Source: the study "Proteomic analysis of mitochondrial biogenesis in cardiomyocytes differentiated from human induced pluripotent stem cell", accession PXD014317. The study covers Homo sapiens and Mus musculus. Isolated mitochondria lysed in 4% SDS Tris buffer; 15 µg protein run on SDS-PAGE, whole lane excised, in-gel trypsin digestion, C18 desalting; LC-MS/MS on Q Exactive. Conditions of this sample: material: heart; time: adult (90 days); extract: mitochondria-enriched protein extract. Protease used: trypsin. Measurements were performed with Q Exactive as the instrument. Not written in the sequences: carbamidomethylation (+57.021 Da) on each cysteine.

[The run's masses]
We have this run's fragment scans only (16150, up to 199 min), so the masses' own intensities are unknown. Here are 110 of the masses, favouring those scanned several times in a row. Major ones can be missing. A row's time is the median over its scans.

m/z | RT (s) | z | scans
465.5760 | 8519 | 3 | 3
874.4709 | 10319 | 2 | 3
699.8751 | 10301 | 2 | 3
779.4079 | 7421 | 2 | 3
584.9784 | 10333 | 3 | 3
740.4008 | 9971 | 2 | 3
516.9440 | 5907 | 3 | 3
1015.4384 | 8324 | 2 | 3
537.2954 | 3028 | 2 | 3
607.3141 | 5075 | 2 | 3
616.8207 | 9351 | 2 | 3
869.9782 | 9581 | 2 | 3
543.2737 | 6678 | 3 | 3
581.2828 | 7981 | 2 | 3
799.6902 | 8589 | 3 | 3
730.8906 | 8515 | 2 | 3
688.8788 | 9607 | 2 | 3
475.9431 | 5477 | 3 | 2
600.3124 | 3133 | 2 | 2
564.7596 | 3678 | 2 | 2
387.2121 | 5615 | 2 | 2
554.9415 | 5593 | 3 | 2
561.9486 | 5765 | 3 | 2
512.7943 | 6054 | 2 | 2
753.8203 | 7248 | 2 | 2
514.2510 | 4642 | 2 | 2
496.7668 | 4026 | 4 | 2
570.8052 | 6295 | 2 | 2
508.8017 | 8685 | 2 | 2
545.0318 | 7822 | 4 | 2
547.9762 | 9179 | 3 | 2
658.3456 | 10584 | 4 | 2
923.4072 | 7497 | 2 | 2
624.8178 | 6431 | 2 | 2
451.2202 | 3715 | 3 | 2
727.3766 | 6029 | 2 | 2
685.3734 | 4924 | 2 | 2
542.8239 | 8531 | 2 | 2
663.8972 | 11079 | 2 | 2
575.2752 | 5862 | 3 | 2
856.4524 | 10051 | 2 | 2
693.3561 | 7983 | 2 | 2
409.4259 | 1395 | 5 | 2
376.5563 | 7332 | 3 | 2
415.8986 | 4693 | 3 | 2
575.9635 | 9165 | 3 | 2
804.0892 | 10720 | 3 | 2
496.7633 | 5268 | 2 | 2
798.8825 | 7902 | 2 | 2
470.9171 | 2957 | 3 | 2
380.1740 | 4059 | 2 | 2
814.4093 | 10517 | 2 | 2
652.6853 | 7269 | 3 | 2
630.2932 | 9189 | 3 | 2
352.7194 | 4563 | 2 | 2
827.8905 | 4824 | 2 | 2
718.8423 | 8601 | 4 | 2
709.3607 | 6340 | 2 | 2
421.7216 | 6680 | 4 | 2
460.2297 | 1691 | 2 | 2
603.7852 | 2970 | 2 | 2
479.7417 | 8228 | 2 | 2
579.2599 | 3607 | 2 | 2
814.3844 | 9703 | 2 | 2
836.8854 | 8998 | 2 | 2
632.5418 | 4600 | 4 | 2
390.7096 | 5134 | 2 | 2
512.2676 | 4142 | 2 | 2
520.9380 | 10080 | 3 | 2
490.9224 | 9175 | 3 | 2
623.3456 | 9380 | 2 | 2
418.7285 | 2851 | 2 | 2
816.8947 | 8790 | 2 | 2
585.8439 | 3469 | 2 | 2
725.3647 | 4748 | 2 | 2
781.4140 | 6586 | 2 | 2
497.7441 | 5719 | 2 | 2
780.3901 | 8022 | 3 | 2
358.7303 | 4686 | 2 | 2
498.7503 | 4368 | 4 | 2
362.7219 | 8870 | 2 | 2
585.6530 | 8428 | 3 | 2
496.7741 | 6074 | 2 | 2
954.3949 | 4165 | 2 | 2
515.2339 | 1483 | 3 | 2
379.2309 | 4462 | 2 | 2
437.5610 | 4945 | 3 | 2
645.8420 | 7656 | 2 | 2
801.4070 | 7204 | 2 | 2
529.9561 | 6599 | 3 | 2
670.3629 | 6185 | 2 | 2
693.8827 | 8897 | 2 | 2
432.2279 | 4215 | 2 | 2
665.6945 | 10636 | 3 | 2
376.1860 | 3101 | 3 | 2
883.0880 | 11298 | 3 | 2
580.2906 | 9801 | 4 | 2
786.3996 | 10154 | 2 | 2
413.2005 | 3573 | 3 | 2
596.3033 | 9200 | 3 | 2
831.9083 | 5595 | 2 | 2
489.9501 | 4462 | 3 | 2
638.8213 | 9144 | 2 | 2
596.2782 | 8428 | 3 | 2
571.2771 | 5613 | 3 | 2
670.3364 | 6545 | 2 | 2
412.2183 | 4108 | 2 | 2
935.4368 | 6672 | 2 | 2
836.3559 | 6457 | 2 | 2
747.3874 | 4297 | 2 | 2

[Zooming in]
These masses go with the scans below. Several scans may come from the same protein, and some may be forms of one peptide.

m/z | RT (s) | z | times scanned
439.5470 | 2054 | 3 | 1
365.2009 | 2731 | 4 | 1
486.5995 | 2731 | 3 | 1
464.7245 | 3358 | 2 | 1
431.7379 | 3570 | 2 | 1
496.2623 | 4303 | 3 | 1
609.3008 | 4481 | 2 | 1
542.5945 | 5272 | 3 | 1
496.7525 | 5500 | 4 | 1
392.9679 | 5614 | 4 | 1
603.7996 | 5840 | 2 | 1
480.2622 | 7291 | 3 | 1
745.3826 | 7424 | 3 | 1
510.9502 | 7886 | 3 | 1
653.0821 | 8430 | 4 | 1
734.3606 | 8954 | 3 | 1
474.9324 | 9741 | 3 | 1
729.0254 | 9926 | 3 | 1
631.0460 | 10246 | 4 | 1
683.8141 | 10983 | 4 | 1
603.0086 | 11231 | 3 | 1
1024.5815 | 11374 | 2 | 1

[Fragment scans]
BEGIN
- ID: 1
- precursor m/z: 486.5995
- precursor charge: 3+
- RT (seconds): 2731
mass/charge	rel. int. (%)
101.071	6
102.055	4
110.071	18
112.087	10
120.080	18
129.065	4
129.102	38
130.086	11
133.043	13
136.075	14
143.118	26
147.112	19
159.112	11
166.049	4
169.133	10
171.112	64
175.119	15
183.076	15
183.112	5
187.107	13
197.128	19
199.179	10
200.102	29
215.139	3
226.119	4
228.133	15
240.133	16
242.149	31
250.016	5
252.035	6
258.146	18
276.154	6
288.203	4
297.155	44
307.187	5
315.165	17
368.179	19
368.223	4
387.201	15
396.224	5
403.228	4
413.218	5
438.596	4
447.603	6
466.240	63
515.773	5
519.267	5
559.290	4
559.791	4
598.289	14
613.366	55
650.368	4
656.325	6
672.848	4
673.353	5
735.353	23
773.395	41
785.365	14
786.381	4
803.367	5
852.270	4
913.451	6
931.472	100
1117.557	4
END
Interpreted peaks:
y1 +K 147.112
y2 +E 276.154
y3 +H 413.218
y5 +NA 598.289
y6 +H 735.353
y6²⁺ 368.179
y8 +PV 931.472
y8²⁺ 466.240
y9²⁺ +V 515.773
y10²⁺ +S 559.290
y13²⁺ +GAV 672.848
b2 +IG 171.112
b3 +A 242.149
y1-H2O 129.102
y1-NH3 130.086
y2-H2O 258.146
y8-H2O 913.451
a2 143.118
internal-GA-CO 101.071
internal-GA 129.065
internal-VS-CO 159.112
internal-VP-CO 169.133
internal-VS 187.107
internal-VP 197.128
internal-GAV 228.133
internal-GAVS 315.165
internal-PVHNA 519.267
internal-PVHNAH 656.325
immonium E 102.055
immonium H 110.071
y10²⁺ iso1 559.791
y13²⁺ iso1 673.353
Matches:
* IGAVSVPVHNAHEK - secure, 99%
Source protein: von Willebrand factor A domain-containing protein 8 (Vwa8, Q8CC88)

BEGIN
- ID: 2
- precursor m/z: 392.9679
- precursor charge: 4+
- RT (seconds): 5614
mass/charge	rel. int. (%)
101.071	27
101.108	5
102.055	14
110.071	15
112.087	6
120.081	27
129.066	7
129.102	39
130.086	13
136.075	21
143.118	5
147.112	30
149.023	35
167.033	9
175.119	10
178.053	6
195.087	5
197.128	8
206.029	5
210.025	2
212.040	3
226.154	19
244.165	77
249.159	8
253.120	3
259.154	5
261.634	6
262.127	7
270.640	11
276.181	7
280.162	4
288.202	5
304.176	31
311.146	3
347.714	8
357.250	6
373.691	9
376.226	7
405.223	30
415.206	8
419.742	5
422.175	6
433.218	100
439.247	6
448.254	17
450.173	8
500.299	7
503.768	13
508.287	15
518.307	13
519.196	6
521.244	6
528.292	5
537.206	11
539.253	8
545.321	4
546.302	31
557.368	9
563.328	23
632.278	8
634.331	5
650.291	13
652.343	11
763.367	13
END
Interpreted peaks:
y1 +K 147.112
y2 +P 244.165
y3 +L 357.250
y5 +SL 557.368
y6²⁺ +H 347.714
y7²⁺ +G 376.226
y8²⁺ +S 419.742
y8³⁺ 280.162
y9²⁺ +G 448.254
b2 +RF 304.176
b3 +E 433.218
b4 +L 546.302
y1-H2O 129.102
y1-NH3 130.086
y2-H2O 226.154
y9-H2O²⁺ 439.247
y10-NH3²⁺ 503.768
b3-H2O 415.206
b4-H2O 528.292
a2 276.181
a3 405.223
a4 518.307
internal-GH 195.087
immonium Q 101.071
immonium K 101.108
immonium E 102.055
immonium H 110.071
immonium R-NH3 112.087
immonium F 120.081
Matches:
* RFELQGSGHSLLPK - secure, 99%
Source protein: von Willebrand factor A domain-containing protein 8 (Vwa8, Q8CC88)

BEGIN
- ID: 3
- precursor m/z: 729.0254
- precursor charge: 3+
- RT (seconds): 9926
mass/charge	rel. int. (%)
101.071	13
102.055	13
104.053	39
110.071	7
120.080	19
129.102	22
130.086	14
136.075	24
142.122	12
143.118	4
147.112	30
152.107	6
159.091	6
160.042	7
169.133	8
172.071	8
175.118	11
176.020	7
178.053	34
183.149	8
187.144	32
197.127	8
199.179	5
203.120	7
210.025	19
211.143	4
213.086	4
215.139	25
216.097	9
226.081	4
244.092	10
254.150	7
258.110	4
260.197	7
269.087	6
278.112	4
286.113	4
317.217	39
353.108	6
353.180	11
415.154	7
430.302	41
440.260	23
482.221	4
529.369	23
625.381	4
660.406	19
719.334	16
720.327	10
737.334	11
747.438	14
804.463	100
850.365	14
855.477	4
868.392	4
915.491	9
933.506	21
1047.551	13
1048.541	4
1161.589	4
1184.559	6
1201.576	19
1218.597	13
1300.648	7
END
Interpreted peaks:
y1 +K 147.112
y2 +L 260.197
y3 +G 317.217
y4 +L 430.302
y5 +V 529.369
y6 +M 660.406
y7 +S 747.438
y8 +G 804.463
y9 +E 933.506
y10 +N 1047.551
y11 +N 1161.589
y12 +G 1218.597
b2 +LT 215.139
b7 737.334
b8 +M 868.392
y1-H2O 129.102
y1-NH3 130.086
y9-H2O 915.491
y12-NH3 1201.576
y13-NH3 1300.648
b2-H2O 197.127
b3-H2O 254.150
b7-H2O 719.334
b7-NH3 720.327
b8-H2O 850.365
a2 187.144
internal-GN 172.071
internal-NT 216.097
internal-NE-H2O 226.081
internal-NE 244.092
internal-YN 278.112
internal-GNN 286.113
internal-GNNE 415.154
immonium E 102.055
immonium M 104.053
immonium Y 136.075
Matches:
* LTGSYNTMVGNNEGSMVLGLK - secure, 99%
Source protein: Sorting and assembly machinery component 50 homolog (Samm50, Q8BGH2)

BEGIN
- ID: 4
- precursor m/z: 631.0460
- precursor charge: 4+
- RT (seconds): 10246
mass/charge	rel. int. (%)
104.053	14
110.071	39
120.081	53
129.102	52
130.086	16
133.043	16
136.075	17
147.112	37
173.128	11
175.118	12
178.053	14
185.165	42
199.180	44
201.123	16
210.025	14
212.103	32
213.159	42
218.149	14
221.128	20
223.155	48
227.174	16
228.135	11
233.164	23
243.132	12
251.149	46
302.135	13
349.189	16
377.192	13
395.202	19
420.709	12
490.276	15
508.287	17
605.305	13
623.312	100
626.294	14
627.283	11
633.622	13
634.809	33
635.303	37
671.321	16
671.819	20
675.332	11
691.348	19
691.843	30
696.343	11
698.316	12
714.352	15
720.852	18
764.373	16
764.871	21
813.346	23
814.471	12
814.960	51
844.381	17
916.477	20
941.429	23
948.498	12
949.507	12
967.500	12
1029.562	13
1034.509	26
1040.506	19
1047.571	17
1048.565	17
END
Interpreted peaks:
y1 +K 147.112
y2 +A 218.149
y3 +M 349.189
y5 +YD 627.283
y6 +A 698.316
y7 +D 813.346
y8 +K 941.429
y9 +V 1040.506
y12²⁺ +SDV 671.321
y13²⁺ +V 720.852
y14²⁺ +S 764.373
y15²⁺ +C 844.381
y17³⁺ +PN 633.622
b2 +HI 251.149
b4 +GS 395.202
b5 +I 508.287
b6 +D 623.312
y1-H2O 129.102
y1-NH3 130.086
y2-NH3 201.123
b4-H2O 377.192
b5-H2O 490.276
b6-H2O 605.305
a2 223.155
internal-PN 212.103
internal-VSD 302.135
immonium M 104.053
immonium H 110.071
immonium C(cam) 133.043
immonium Y 136.075
y12²⁺ iso1 671.819
y14²⁺ iso1 764.871
Matches:
* HIGSIDPNCSVSDVVKDAYDMAK - secure, 99%
Source protein: [Pyruvate dehydrogenase (acetyl-transferring)] kinase isozyme 2, mitochondrial (Pdk2, Q9JK42)

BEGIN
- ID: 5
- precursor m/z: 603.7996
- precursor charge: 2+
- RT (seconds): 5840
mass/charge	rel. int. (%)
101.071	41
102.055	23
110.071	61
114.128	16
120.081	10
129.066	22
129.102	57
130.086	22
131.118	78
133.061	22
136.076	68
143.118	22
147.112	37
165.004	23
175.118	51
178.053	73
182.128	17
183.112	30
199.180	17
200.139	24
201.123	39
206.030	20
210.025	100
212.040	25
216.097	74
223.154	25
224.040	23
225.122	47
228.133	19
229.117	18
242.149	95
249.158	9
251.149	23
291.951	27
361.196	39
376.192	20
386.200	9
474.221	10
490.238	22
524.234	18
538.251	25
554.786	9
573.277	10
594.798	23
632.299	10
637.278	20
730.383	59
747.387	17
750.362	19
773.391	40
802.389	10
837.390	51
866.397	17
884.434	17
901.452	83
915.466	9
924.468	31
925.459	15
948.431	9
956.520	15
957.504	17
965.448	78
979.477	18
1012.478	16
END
Interpreted peaks:
y1 +R 175.118
y2 +W 361.196
y3 +E 490.238
y4 +M[Oxidation] 637.278
y5 +L 750.362
y6 +S 837.390
y7 +Q 965.448
b2 +LQ 242.149
y4-CH4SO 573.277
y6-CH4SO 773.391
y7-CH4SO 901.452
y7-H2O²⁺ 474.221
y8-H2O²⁺ 538.251
b2-NH3 225.122
p-H2O²⁺ 594.798
immonium Q 101.071
immonium E 102.055
Matches:
* LQQSLM[Oxidation]EWR - secure, 99%
Source protein: von Willebrand factor A domain-containing protein 8 (Vwa8, Q8CC88)

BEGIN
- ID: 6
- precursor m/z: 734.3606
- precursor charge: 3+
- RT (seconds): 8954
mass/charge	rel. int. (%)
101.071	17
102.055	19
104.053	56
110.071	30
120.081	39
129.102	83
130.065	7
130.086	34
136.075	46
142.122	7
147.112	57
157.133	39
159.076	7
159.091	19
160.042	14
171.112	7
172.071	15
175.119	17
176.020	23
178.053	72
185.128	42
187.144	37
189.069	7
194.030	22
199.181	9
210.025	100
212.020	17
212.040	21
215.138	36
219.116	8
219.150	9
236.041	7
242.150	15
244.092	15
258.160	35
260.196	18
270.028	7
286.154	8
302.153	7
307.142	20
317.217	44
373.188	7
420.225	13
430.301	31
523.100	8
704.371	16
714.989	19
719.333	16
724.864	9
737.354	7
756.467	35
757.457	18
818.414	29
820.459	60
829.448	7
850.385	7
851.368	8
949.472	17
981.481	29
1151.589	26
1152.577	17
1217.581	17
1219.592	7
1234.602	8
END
Relative to scan 3, the neutral mass is about 16.01 Da heavier. Shared peaks include that scan's b2, y1, y2, y3 and y4. Shifted by that mass: scan 3's y8 to 820.459, y12 to 1234.602.
Interpreted peaks:
y1 +K 147.112
y2 +L 260.196
y3 +G 317.217
y4 +L 430.301
y8 820.459
y12 1234.602
b2 +LT 215.138
y1-H2O 129.102
y1-NH3 130.086
y12-NH3 1217.581
b7-H2O 719.333
a2 187.144
immonium E 102.055
immonium M 104.053
immonium Y 136.075
Matches:
* LTGSYNTMVGNNEGSM[Oxidation]VLGLK - probable, 90%
Source protein: Sorting and assembly machinery component 50 homolog (Samm50, Q8BGH2)

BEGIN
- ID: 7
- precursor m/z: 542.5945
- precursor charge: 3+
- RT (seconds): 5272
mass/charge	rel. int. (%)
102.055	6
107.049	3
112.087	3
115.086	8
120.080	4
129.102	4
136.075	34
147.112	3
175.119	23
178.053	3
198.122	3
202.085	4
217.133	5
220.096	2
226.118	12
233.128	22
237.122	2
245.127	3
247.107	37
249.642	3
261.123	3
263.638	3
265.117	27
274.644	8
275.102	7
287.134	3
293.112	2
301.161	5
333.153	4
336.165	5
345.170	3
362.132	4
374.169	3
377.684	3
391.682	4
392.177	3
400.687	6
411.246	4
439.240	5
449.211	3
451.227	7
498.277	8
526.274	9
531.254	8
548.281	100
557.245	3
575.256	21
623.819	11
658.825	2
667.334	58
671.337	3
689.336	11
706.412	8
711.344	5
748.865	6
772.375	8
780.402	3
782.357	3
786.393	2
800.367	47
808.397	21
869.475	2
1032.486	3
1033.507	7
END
Interpreted peaks:
y1 +R 175.119
y3 +FE 451.227
y3²⁺ 226.118
y4 +P 548.281
y4²⁺ 274.644
y5 +Y 711.344
y6 +P 808.397
y8 +PQ 1033.507
y10²⁺ +GR 623.819
y11²⁺ +S 667.334
y12²⁺ +Y 748.865
b2 +EY 293.112
y2-NH3 287.134
y4-NH3 531.254
y11-NH3²⁺ 658.825
b2-H2O 275.102
b3-H2O 362.132
b5-H2O 575.256
b7-H2O 800.367
b7-H2O²⁺ 400.687
b8-H2O²⁺ 449.211
a1 102.055
a2 265.117
internal-PF-CO 217.133
internal-PY-CO 233.128
internal-PF 245.127
internal-PY 261.123
internal-SGR 301.161
internal-PFE 374.169
internal-GRPQ 439.240
immonium R-NH3 112.087
immonium F 120.080
immonium Y 136.075
Matches:
* EYSGRPQPYPFER - secure, 99%
Source protein: Mitochondrial coenzyme A transporter SLC25A42 (Slc25a42, Q8R0Y8)

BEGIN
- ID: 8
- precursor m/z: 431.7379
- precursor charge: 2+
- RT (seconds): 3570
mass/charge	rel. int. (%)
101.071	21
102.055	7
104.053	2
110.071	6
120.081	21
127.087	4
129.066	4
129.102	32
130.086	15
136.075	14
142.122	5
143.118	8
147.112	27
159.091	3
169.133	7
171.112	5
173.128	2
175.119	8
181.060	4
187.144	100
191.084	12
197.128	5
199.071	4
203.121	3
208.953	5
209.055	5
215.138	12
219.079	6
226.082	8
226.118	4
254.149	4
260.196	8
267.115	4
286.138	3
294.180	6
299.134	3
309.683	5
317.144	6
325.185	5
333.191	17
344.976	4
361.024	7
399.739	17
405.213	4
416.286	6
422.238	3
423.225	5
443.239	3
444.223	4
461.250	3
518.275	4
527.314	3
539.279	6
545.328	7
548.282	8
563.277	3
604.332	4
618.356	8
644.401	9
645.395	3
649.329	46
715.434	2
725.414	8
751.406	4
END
Interpreted peaks:
y1 +K 147.112
y2 +L 260.196
y4 +GV 416.286
y5 +E 545.328
y6 +V 644.401
y7 +A 715.434
b2 +M[Oxidation]A 219.079
y1-H2O 129.102
y1-NH3 130.086
y5-H2O 527.314
b3-CH4SO 254.149
b6-CH4SO 539.279
a2 191.084
p-CH4SO²⁺ 399.739
p-NH3²⁺ 423.225
immonium E 102.055
immonium M 104.053
Matches:
* M[Oxidation]AVEGVLK - secure, 99%
Source protein: von Willebrand factor A domain-containing protein 8 (Vwa8, Q8CC88)

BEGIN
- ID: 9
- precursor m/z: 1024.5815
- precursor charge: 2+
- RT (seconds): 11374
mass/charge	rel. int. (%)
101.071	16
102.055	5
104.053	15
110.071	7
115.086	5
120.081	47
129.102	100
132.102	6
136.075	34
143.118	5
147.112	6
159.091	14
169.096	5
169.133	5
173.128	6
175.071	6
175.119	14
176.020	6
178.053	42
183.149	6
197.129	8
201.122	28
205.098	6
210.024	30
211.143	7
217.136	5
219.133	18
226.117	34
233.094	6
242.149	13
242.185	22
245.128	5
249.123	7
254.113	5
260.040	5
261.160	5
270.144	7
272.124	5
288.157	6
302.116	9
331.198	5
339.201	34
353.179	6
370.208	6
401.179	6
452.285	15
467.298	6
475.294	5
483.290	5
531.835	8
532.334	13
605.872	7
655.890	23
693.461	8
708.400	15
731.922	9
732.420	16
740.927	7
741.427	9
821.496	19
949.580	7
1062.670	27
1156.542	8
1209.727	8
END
Interpreted peaks:
y1 +I 132.102
y2 +S 219.133
b2 +KI 242.185
b4 +PQ 467.298
b6 +IL 693.461
b8 +QQ 949.580
b9 +I 1062.670
b9²⁺ 531.835
b10 +F 1209.727
b11²⁺ +T 655.890
y2-H2O 201.122
y3-H2O 288.157
b13-H2O²⁺ 740.927
b13-NH3²⁺ 741.427
internal-IPQ 339.201
internal-LQQ 370.208
internal-IPQI 452.285
internal-QILQ 483.290
internal-PQILQQ 708.400
immonium Q 101.071
immonium M 104.053
immonium F 120.081
Matches:
* KIPQILQQIFTSTMLSSI - probable, 90%
Source protein: von Willebrand factor A domain-containing protein 8 (Vwa8, Q8CC88)

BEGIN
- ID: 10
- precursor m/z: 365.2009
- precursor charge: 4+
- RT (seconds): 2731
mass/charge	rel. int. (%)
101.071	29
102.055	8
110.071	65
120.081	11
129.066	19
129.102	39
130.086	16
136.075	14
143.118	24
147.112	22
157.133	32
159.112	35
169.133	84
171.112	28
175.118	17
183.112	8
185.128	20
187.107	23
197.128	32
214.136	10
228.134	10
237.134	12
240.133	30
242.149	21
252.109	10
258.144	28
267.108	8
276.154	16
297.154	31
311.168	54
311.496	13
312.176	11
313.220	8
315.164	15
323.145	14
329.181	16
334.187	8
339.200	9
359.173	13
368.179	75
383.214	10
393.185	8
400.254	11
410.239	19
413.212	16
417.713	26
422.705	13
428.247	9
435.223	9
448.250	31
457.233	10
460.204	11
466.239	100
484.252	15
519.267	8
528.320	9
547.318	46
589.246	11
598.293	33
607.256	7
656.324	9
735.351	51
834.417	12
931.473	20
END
Same neutral mass as scan 1, at another charge and at about the same time. Shared peaks include scan 1's y1, y2, y3, y5, y6, y6²⁺, y8 and y8²⁺.
Interpreted peaks:
y1 +K 147.112
y2 +E 276.154
y3 +H 413.212
y4 +A 484.252
y5 +N 598.293
y6 +H 735.351
y6²⁺ 368.179
y7 +V 834.417
y7²⁺ 417.713
y8 +P 931.473
y8²⁺ 466.239
b2 +IG 171.112
b3 +A 242.149
b5 +VS 428.247
y1-H2O 129.102
y1-NH3 130.086
y2-H2O 258.144
y6-H2O²⁺ 359.173
y8-H2O²⁺ 457.233
b5-H2O 410.239
a2 143.118
a5 400.254
internal-GA-CO 101.071
internal-GA 129.066
internal-VS-CO 159.112
internal-VP-CO 169.133
internal-VS 187.107
internal-VP 197.128
internal-GAV 228.134
internal-VH 237.134
internal-HN 252.109
internal-HE 267.108
internal-GAVS 315.164
internal-HNA 323.145
internal-PVH 334.187
internal-HNAH 460.204
internal-PVHNA 519.267
internal-PVHNAH 656.324
immonium E 102.055
immonium H 110.071
Matches:
* IGAVSVPVHNAHEK - secure, 98%
Source protein: von Willebrand factor A domain-containing protein 8 (Vwa8, Q8CC88)

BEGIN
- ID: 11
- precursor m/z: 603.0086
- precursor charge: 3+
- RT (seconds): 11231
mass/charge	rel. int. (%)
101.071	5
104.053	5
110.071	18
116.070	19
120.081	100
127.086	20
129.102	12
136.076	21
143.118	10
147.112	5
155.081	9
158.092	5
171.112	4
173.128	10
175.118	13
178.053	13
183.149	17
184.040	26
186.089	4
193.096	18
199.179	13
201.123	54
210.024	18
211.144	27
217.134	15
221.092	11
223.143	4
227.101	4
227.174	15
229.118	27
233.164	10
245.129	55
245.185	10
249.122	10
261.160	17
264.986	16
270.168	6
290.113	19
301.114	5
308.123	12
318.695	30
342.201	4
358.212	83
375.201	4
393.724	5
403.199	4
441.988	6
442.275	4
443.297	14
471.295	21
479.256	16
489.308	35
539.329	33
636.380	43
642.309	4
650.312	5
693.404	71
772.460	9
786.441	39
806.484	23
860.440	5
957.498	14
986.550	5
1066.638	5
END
Interpreted peaks:
y1 +R 175.118
y4 +GPL 442.275
y5 +P 539.329
y5²⁺ 270.168
y6 +P 636.380
y6²⁺ 318.695
y7 +G 693.404
y8 +I 806.484
y10 +FL 1066.638
b2 +DL 229.118
b3 +L 342.201
b6 +GQD 642.309
y1-NH3 158.092
a2 201.123
internal-GQD 301.114
immonium Q 101.071
immonium F 120.081
Matches:
* DLLGQDVFLIGPPGPLR - secure, 99%
Source protein: von Willebrand factor A domain-containing protein 8 (Vwa8, Q8CC88)

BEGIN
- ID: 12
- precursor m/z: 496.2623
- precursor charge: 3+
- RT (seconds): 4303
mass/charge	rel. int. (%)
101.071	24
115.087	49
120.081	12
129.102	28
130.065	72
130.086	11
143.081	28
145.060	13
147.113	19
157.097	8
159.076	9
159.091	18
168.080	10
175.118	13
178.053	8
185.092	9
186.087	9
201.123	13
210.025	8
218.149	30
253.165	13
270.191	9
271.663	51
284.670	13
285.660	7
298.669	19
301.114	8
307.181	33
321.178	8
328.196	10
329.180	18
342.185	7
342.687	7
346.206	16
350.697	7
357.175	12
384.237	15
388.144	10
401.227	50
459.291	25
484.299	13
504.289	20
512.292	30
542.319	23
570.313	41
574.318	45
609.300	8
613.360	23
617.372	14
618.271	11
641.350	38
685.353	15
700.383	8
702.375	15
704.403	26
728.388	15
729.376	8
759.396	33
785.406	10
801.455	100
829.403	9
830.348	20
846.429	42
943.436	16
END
Interpreted peaks:
y1 +K 147.113
y2 +A 218.149
y3 +Q 346.206
y4 +L 459.291
y5 +D 574.318
y6 +Q 702.375
y7 +G 759.396
y8 +S 846.429
y11²⁺ +NWA 609.300
b2 +LR 270.191
b3 +N 384.237
b4 +W 570.313
b4²⁺ 285.660
b5 +A 641.350
b5²⁺ 321.178
b6 +S 728.388
b7 +G 785.406
y1-H2O 129.102
y1-NH3 130.086
y2-NH3 201.123
y3-H2O 328.196
y3-NH3 329.180
y6-NH3 685.353
y6-H2O²⁺ 342.687
y8-NH3 829.403
b2-NH3 253.165
a4 542.319
a5 613.360
a6 700.383
internal-GQD 301.114
internal-QDL 357.175
internal-SGQD 388.144
immonium Q 101.071
immonium W 159.091
Matches:
* LRNWASGQDLQAK - secure, 99%
Source protein: NADH dehydrogenase [ubiquinone] 1 alpha subcomplex subunit 7 (Ndufa7, Q9Z1P6)

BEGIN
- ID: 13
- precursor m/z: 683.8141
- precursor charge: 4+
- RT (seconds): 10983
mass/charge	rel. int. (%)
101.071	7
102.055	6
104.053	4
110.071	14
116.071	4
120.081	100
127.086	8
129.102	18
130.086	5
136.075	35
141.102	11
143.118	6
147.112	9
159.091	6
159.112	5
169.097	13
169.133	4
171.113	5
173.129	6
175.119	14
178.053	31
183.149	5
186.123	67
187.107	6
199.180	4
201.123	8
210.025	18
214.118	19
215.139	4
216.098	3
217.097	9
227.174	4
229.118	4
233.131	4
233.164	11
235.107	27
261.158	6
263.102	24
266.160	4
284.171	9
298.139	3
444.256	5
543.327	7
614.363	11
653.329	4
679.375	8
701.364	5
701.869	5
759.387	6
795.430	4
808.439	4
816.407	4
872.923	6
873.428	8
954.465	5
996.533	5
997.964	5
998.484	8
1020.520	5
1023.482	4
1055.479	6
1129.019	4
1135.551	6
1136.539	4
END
Interpreted peaks:
y1 +K 147.112
y2 +H 284.171
y6 759.387
y11²⁺ 701.364
y14²⁺ +NND 872.923
y15²⁺ +Y 954.465
y16²⁺ +S 997.964
y17²⁺ +D 1055.479
y18²⁺ +F 1129.019
b2 +NV 214.118
y1-H2O 129.102
y1-NH3 130.086
y2-H2O 266.160
y17-CH4SO²⁺ 1023.482
a2 186.123
internal-IL-CO 199.180
internal-TL 215.139
internal-NT 216.098
internal-IL 227.174
internal-FD-CO 235.107
internal-FD 263.102
immonium E 102.055
immonium M 104.053
immonium H 110.071
immonium F 120.081
immonium Y 136.075
y11²⁺ iso1 701.869
y14²⁺ iso1 873.428
Matches:
* NVFDFDSYNNDMREILM[Oxidation]NTLHK - probable, 85%
Source protein: von Willebrand factor A domain-containing protein 8 (Vwa8, Q8CC88)

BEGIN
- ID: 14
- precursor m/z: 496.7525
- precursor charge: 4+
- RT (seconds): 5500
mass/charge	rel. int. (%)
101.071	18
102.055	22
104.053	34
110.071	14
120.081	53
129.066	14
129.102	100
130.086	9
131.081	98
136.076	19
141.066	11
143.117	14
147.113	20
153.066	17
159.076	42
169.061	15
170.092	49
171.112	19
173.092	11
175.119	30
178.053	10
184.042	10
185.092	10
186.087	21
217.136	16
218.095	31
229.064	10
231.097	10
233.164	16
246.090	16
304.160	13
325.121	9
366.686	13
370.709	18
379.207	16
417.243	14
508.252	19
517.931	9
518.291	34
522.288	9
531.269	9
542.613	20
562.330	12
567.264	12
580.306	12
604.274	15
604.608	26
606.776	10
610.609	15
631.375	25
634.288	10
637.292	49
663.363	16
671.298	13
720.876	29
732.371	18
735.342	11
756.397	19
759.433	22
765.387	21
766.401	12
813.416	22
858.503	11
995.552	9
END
Interpreted peaks:
y1 +R 175.119
y2 +E 304.160
y3 +I 417.243
y4 +T 518.291
y5 +I 631.375
y6 +Q 759.433
y7 +V 858.503
y8 +H 995.552
y9²⁺ +K 562.330
y11²⁺ +SD 663.363
y12²⁺ +D 720.876
y14²⁺ +GQ 813.416
y14³⁺ 542.613
y15³⁺ +I 580.306
b2 +NM 246.090
b2-NH3 229.064
b11-H2O²⁺ 604.274
a2 218.095
immonium Q 101.071
immonium E 102.055
immonium M 104.053
immonium H 110.071
Matches:
* NMIGQDSDKHVQITIER - secure, 99%
Source protein: von Willebrand factor A domain-containing protein 8 (Vwa8, Q8CC88)
Looks chimeric with: SAETEKEMANMKEEFGR/4 at m/z 497.48, with b2 159.076, y3 379.207, y4 508.252, y5 637.292, y6 765.387

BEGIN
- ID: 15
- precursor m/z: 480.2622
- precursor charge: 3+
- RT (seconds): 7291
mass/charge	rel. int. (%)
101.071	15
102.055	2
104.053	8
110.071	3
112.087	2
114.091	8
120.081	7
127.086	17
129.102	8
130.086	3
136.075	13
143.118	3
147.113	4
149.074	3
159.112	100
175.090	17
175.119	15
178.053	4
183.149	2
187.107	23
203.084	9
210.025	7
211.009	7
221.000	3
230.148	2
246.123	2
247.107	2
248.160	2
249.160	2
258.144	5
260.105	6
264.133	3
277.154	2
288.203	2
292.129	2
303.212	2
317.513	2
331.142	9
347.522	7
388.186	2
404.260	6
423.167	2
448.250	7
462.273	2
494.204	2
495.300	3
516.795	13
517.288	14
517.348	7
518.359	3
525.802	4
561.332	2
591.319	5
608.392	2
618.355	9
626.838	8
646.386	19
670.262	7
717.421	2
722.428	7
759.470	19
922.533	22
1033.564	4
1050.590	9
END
Interpreted peaks:
y1 +R 175.119
y2 +K 303.212
y3 +T 404.260
y4 +L 517.348
y5 +E 646.386
y6 +L 759.470
y7 +Y 922.533
y8 +Q 1050.590
y8²⁺ 525.802
y9²⁺ +M 591.319
y10²⁺ +A 626.838
b2 +SV 187.107
b3 +A 258.144
y8-NH3 1033.564
y8-H2O²⁺ 516.795
y8-NH3²⁺ 517.288
a2 159.112
a3 230.148
internal-AM-CO 175.090
internal-AM 203.084
internal-YL-CO 249.160
internal-MQ 260.105
internal-QY-CO 264.133
internal-YL 277.154
internal-QY 292.129
internal-AMQ 331.142
internal-MQY 423.167
internal-AMQY 494.204
immonium Q 101.071
immonium E 102.055
immonium M 104.053
immonium R-NH3 112.087
immonium Y 136.075
Matches:
* SVAMQYLELTKR - secure, 99%
Source protein: von Willebrand factor A domain-containing protein 8 (Vwa8, Q8CC88)

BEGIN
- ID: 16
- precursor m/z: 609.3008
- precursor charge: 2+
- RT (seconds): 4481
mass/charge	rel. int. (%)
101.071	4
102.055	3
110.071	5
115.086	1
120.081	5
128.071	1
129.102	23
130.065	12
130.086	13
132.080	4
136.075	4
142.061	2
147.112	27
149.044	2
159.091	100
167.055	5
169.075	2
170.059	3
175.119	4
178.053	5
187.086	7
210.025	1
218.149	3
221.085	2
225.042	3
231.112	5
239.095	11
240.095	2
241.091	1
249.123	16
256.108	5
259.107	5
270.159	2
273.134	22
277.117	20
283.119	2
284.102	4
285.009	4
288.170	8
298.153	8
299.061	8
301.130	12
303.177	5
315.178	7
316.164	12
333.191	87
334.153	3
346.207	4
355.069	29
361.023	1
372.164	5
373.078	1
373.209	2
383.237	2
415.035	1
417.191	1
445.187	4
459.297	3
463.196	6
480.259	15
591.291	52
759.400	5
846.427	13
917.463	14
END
Against scan 12, the neutral mass is about 269.18 Da lighter. Recurring here: scan 12's y1, y2, y3, y4, y7 and y8. Shifted by that mass: scan 12's b4 to 301.130 (b2 here), b5 to 372.164 (b3 here).
Interpreted peaks:
y1 +K 147.112
y2 +A 218.149
y3 +Q 346.207
y4 +L 459.297
y7 +GQD 759.400
y8 +S 846.427
y9 +A 917.463
b2 +NW 301.130
b3 +A 372.164
y1-H2O 129.102
y1-NH3 130.086
b2-H2O 283.119
b2-NH3 284.102
a2 273.134
immonium Q 101.071
immonium W 159.091
Matches:
* NWASGQDLQAK - secure, 99%
Source protein: NADH dehydrogenase [ubiquinone] 1 alpha subcomplex subunit 7 (Ndufa7, Q9Z1P6)

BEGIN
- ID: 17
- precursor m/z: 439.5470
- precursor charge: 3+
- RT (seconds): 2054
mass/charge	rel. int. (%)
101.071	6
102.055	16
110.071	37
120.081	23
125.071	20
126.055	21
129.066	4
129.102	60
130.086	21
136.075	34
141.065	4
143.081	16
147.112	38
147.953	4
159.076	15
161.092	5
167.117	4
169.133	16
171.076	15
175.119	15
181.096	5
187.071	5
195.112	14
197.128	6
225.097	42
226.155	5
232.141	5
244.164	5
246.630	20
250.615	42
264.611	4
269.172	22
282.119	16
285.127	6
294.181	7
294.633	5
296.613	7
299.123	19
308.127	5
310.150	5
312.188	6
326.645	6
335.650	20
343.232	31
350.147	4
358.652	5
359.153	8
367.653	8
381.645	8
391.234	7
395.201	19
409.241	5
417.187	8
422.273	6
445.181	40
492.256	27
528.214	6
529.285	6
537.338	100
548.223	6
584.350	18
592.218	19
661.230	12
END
Interpreted peaks:
y1 +K 147.112
y3 +PV 343.232
y5 +PP 537.338
y5²⁺ 269.172
b2 +SH 225.097
b3 +G 282.119
b4 +Y 445.181
b5 +M[Oxidation] 592.218
b5²⁺ 296.613
y1-H2O 129.102
y1-NH3 130.086
y4-H2O 422.273
b5-CH4SO 528.214
b7-H2O²⁺ 381.645
a4 417.187
internal-PP-CO 167.117
internal-PV-CO 169.133
internal-PP 195.112
internal-PV 197.128
internal-PPV 294.181
internal-PPPV 391.234
immonium H 110.071
immonium Y 136.075
Matches:
* SHGYM[Oxidation]STPPPVK - secure, 99%
Source protein: Protein FAM210A (Fam210a, Q8BGY7)

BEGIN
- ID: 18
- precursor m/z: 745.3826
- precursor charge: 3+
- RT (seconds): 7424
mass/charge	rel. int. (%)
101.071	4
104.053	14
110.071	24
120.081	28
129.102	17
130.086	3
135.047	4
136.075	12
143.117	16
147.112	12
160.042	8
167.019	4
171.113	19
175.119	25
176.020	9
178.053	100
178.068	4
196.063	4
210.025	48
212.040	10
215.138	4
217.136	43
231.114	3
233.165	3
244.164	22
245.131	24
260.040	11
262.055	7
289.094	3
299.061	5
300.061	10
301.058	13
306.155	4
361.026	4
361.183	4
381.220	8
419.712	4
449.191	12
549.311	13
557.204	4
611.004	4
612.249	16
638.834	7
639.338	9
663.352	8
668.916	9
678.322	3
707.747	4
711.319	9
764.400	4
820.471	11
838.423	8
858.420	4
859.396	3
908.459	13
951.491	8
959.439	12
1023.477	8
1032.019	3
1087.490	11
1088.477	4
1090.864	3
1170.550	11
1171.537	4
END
Interpreted peaks:
y1 +K 147.112
y2 +P 244.164
y3 +H 381.220
y5 +PA 549.311
y6 +N 663.352
y7 +T 764.400
y9 +GS 908.459
y10 +D 1023.477
y11 +F 1170.550
b2 +ML 245.131
b7 838.423
b7²⁺ 419.712
b8 +L 951.491
y1-H2O 129.102
y1-NH3 130.086
a2 217.136
internal-PAH 306.155
immonium Q 101.071
immonium M 104.053
immonium H 110.071
immonium F 120.081
Matches:
* MLINQHTLIFDGSTNPAHPK - secure, 99%
Source protein: [Pyruvate dehydrogenase (acetyl-transferring)] kinase isozyme 2, mitochondrial (Pdk2, Q9JK42)

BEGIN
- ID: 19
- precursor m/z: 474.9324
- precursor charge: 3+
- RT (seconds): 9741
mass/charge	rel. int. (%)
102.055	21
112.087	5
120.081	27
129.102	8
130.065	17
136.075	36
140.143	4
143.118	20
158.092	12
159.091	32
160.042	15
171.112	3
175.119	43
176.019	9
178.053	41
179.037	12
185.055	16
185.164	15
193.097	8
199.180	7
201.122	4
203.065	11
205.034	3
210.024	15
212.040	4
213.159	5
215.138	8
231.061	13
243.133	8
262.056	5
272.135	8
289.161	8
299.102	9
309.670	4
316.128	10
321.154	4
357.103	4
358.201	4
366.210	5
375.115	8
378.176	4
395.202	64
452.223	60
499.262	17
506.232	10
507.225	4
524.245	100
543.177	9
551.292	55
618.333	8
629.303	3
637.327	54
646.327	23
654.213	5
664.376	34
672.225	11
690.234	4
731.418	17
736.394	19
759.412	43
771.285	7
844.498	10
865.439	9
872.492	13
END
Interpreted peaks:
y1 +R 175.119
y2 +N 289.161
y3 +Y 452.223
y4 +V 551.292
y5 +L 664.376
b4 499.262
b5 +F 646.327
b6 +L 759.412
b7 +L 872.492
y1-NH3 158.092
y2-NH3 272.135
b5-NH3 629.303
a5 618.333
a6 731.418
a7 844.498
immonium R-NH3 112.087
immonium F 120.081
immonium Y 136.075
Matches:
* NLRDFLLVYNR - secure, 99%
Source protein: Mitochondrial import inner membrane translocase subunit Tim10 B (Timm10b, Q9WV96)
Looks chimeric with: DDGSWEVIEGYR/3 at m/z 475.88, with b2 231.061, b4 375.115, y3 395.202, y4 524.245, y5 637.327, b6 690.234, y6 736.394, y7 865.439

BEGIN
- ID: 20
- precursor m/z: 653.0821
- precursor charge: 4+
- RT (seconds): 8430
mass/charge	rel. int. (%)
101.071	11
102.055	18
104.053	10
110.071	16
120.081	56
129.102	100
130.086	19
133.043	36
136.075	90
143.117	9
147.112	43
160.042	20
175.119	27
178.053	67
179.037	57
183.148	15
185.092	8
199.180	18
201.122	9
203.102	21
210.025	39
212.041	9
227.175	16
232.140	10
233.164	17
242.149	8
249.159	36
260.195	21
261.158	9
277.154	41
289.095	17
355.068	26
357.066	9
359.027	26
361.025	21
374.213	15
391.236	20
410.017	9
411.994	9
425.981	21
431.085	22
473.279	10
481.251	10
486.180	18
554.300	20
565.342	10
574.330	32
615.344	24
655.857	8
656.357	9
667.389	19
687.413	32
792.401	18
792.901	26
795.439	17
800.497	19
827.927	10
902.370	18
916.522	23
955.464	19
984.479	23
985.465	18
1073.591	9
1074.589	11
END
Interpreted peaks:
y1 +K 147.112
y2 +L 260.195
y3 +M 391.236
y4 +Y 554.300
y5 +L 667.389
y6 +Q 795.439
y7 +C 955.464
b2 +YL 277.154
b12²⁺ 655.857
b15²⁺ +DTG 792.401
b16²⁺ +A 827.927
y1-H2O 129.102
y1-NH3 130.086
y3-NH3 374.213
b4-H2O 473.279
a2 249.159
internal-GAC 289.095
immonium Q 101.071
immonium E 102.055
immonium M 104.053
immonium H 110.071
immonium C(cam) 133.043
immonium Y 136.075
b12²⁺ iso1 656.357
b15²⁺ iso1 792.901
Matches:
* YLLTKPAHIGSEDTGACQLYMLK - probable, 90%
Source protein: von Willebrand factor A domain-containing protein 8 (Vwa8, Q8CC88)
Looks chimeric with: ETSADILTQIGR/2 at m/z 652.35, with y1 175.119, y2 232.140, y5 574.330, y6 687.413, y7 800.497, y10 1073.591

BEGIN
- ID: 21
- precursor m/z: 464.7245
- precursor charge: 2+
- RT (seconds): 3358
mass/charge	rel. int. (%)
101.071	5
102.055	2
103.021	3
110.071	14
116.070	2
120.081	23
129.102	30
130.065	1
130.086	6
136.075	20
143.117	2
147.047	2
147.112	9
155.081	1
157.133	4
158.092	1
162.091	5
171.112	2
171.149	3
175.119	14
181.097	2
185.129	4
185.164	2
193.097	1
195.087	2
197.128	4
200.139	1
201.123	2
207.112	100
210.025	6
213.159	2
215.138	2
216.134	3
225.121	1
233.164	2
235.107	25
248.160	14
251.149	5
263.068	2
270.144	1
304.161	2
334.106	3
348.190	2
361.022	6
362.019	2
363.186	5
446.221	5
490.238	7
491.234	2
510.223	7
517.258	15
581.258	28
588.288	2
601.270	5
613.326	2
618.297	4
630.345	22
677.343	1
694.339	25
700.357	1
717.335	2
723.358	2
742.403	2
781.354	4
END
Interpreted peaks:
y1 +K 147.112
y2 +T 248.160
y3 +D 363.186
y4 +M[Oxidation] 510.223
y5 +A 581.258
y6 +I 694.339
b2 +SF 235.107
b3 +I 348.190
y1-H2O 129.102
y1-NH3 130.086
y4-CH4SO 446.221
y5-CH4SO 517.258
y6-CH4SO 630.345
a2 207.112
internal-IA-CO 157.133
internal-IA 185.129
internal-M[Oxidation]D 263.068
internal-AM[Oxidation]D 334.106
immonium F 120.081
Matches:
* SFIAM[Oxidation]DTK - secure, 99%
Source protein: von Willebrand factor A domain-containing protein 8 (Vwa8, Q8CC88)

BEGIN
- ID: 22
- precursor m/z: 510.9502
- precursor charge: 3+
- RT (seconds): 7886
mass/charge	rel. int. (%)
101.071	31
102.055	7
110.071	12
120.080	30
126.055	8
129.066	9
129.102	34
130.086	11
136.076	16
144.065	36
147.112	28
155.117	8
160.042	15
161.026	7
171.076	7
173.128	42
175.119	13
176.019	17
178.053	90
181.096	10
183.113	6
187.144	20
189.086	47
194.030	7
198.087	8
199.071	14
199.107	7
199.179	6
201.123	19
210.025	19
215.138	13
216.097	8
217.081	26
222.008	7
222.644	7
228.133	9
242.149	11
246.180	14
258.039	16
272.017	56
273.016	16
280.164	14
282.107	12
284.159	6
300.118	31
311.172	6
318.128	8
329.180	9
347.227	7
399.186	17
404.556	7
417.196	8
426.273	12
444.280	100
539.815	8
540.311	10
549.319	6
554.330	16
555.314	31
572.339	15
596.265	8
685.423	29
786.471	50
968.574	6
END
Interpreted peaks:
y1 +K 147.112
y2 +V 246.180
y3 +T 347.227
y4 +P 444.280
y4²⁺ 222.644
y5 +Q 572.339
y6 +L 685.423
y7 +T 786.471
b2 +DT 217.081
b3 +T 318.128
b4 +V 417.196
y1-H2O 129.102
y1-NH3 130.086
y4-H2O 426.273
y5-H2O 554.330
y5-NH3 555.314
y9-H2O 968.574
b2-H2O 199.071
b3-H2O 300.118
b4-H2O 399.186
a2 189.086
internal-TV-CO 173.128
internal-PT-H2O 181.096
internal-TV-H2O 183.113
internal-LT-CO 187.144
internal-QS-H2O 198.087
internal-PT 199.107
internal-TV 201.123
internal-LT 215.138
internal-QS 216.097
internal-VQ 228.133
internal-LQ 242.149
internal-TVQ-H2O 311.172
internal-TVQ 329.180
immonium Q 101.071
Matches:
* DTTVQSLTLQPTVK - secure, 99%
Source protein: von Willebrand factor A domain-containing protein 8 (Vwa8, Q8CC88)

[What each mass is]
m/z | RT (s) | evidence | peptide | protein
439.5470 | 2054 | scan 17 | SHGYM[Oxidation]STPPPVK | Fam210a
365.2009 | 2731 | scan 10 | IGAVSVPVHNAHEK | Vwa8
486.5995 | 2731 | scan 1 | IGAVSVPVHNAHEK | Vwa8
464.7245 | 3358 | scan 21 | SFIAM[Oxidation]DTK | Vwa8
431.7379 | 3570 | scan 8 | M[Oxidation]AVEGVLK | Vwa8
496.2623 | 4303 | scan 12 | LRNWASGQDLQAK | Ndufa7
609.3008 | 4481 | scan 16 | NWASGQDLQAK | Ndufa7
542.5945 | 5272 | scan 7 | EYSGRPQPYPFER | Slc25a42
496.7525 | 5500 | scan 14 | NMIGQDSDKHVQITIER | Vwa8
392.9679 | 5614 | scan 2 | RFELQGSGHSLLPK | Vwa8
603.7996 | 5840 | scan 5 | LQQSLM[Oxidation]EWR | Vwa8
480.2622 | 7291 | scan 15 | SVAMQYLELTKR | Vwa8
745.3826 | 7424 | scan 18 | MLINQHTLIFDGSTNPAHPK | Pdk2
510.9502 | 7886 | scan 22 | DTTVQSLTLQPTVK | Vwa8
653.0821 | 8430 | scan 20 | YLLTKPAHIGSEDTGACQLYMLK | Vwa8
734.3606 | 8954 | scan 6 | LTGSYNTMVGNNEGSM[Oxidation]VLGLK | Samm50
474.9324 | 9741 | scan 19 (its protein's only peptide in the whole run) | NLRDFLLVYNR | Timm10b (rests on one peptide)
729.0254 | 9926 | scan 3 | LTGSYNTMVGNNEGSMVLGLK | Samm50
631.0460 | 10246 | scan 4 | HIGSIDPNCSVSDVVKDAYDMAK | Pdk2
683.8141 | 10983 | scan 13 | NVFDFDSYNNDMREILM[Oxidation]NTLHK | Vwa8
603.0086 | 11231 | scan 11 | DLLGQDVFLIGPPGPLR | Vwa8
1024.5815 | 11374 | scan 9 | KIPQILQQIFTSTMLSSI | Vwa8

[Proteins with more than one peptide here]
- Scans 1, 2, 5, 8, 9, 10, 11, 13, 14, 15, 20, 21 and 22: 12 peptides of von Willebrand factor A domain-containing protein 8 (Vwa8, Q8CC88). These scans cover residues 99-115, 117-128, 352-373, 732-745, 809-822, 1000-1021, 1290-1312, 1517-1542 and 1880-1905 of its 1905 residues.
- Scans 4 and 18: 2 peptides of [Pyruvate dehydrogenase (acetyl-transferring)] kinase isozyme 2, mitochondrial (Pdk2, Q9JK42). These scans cover residues 167-209 of its 407 residues.
- Scans 12 and 16: 2 peptides of NADH dehydrogenase [ubiquinone] 1 alpha subcomplex subunit 7 (Ndufa7, Q9Z1P6). These scans cover residues 11-23 of its 113 residues.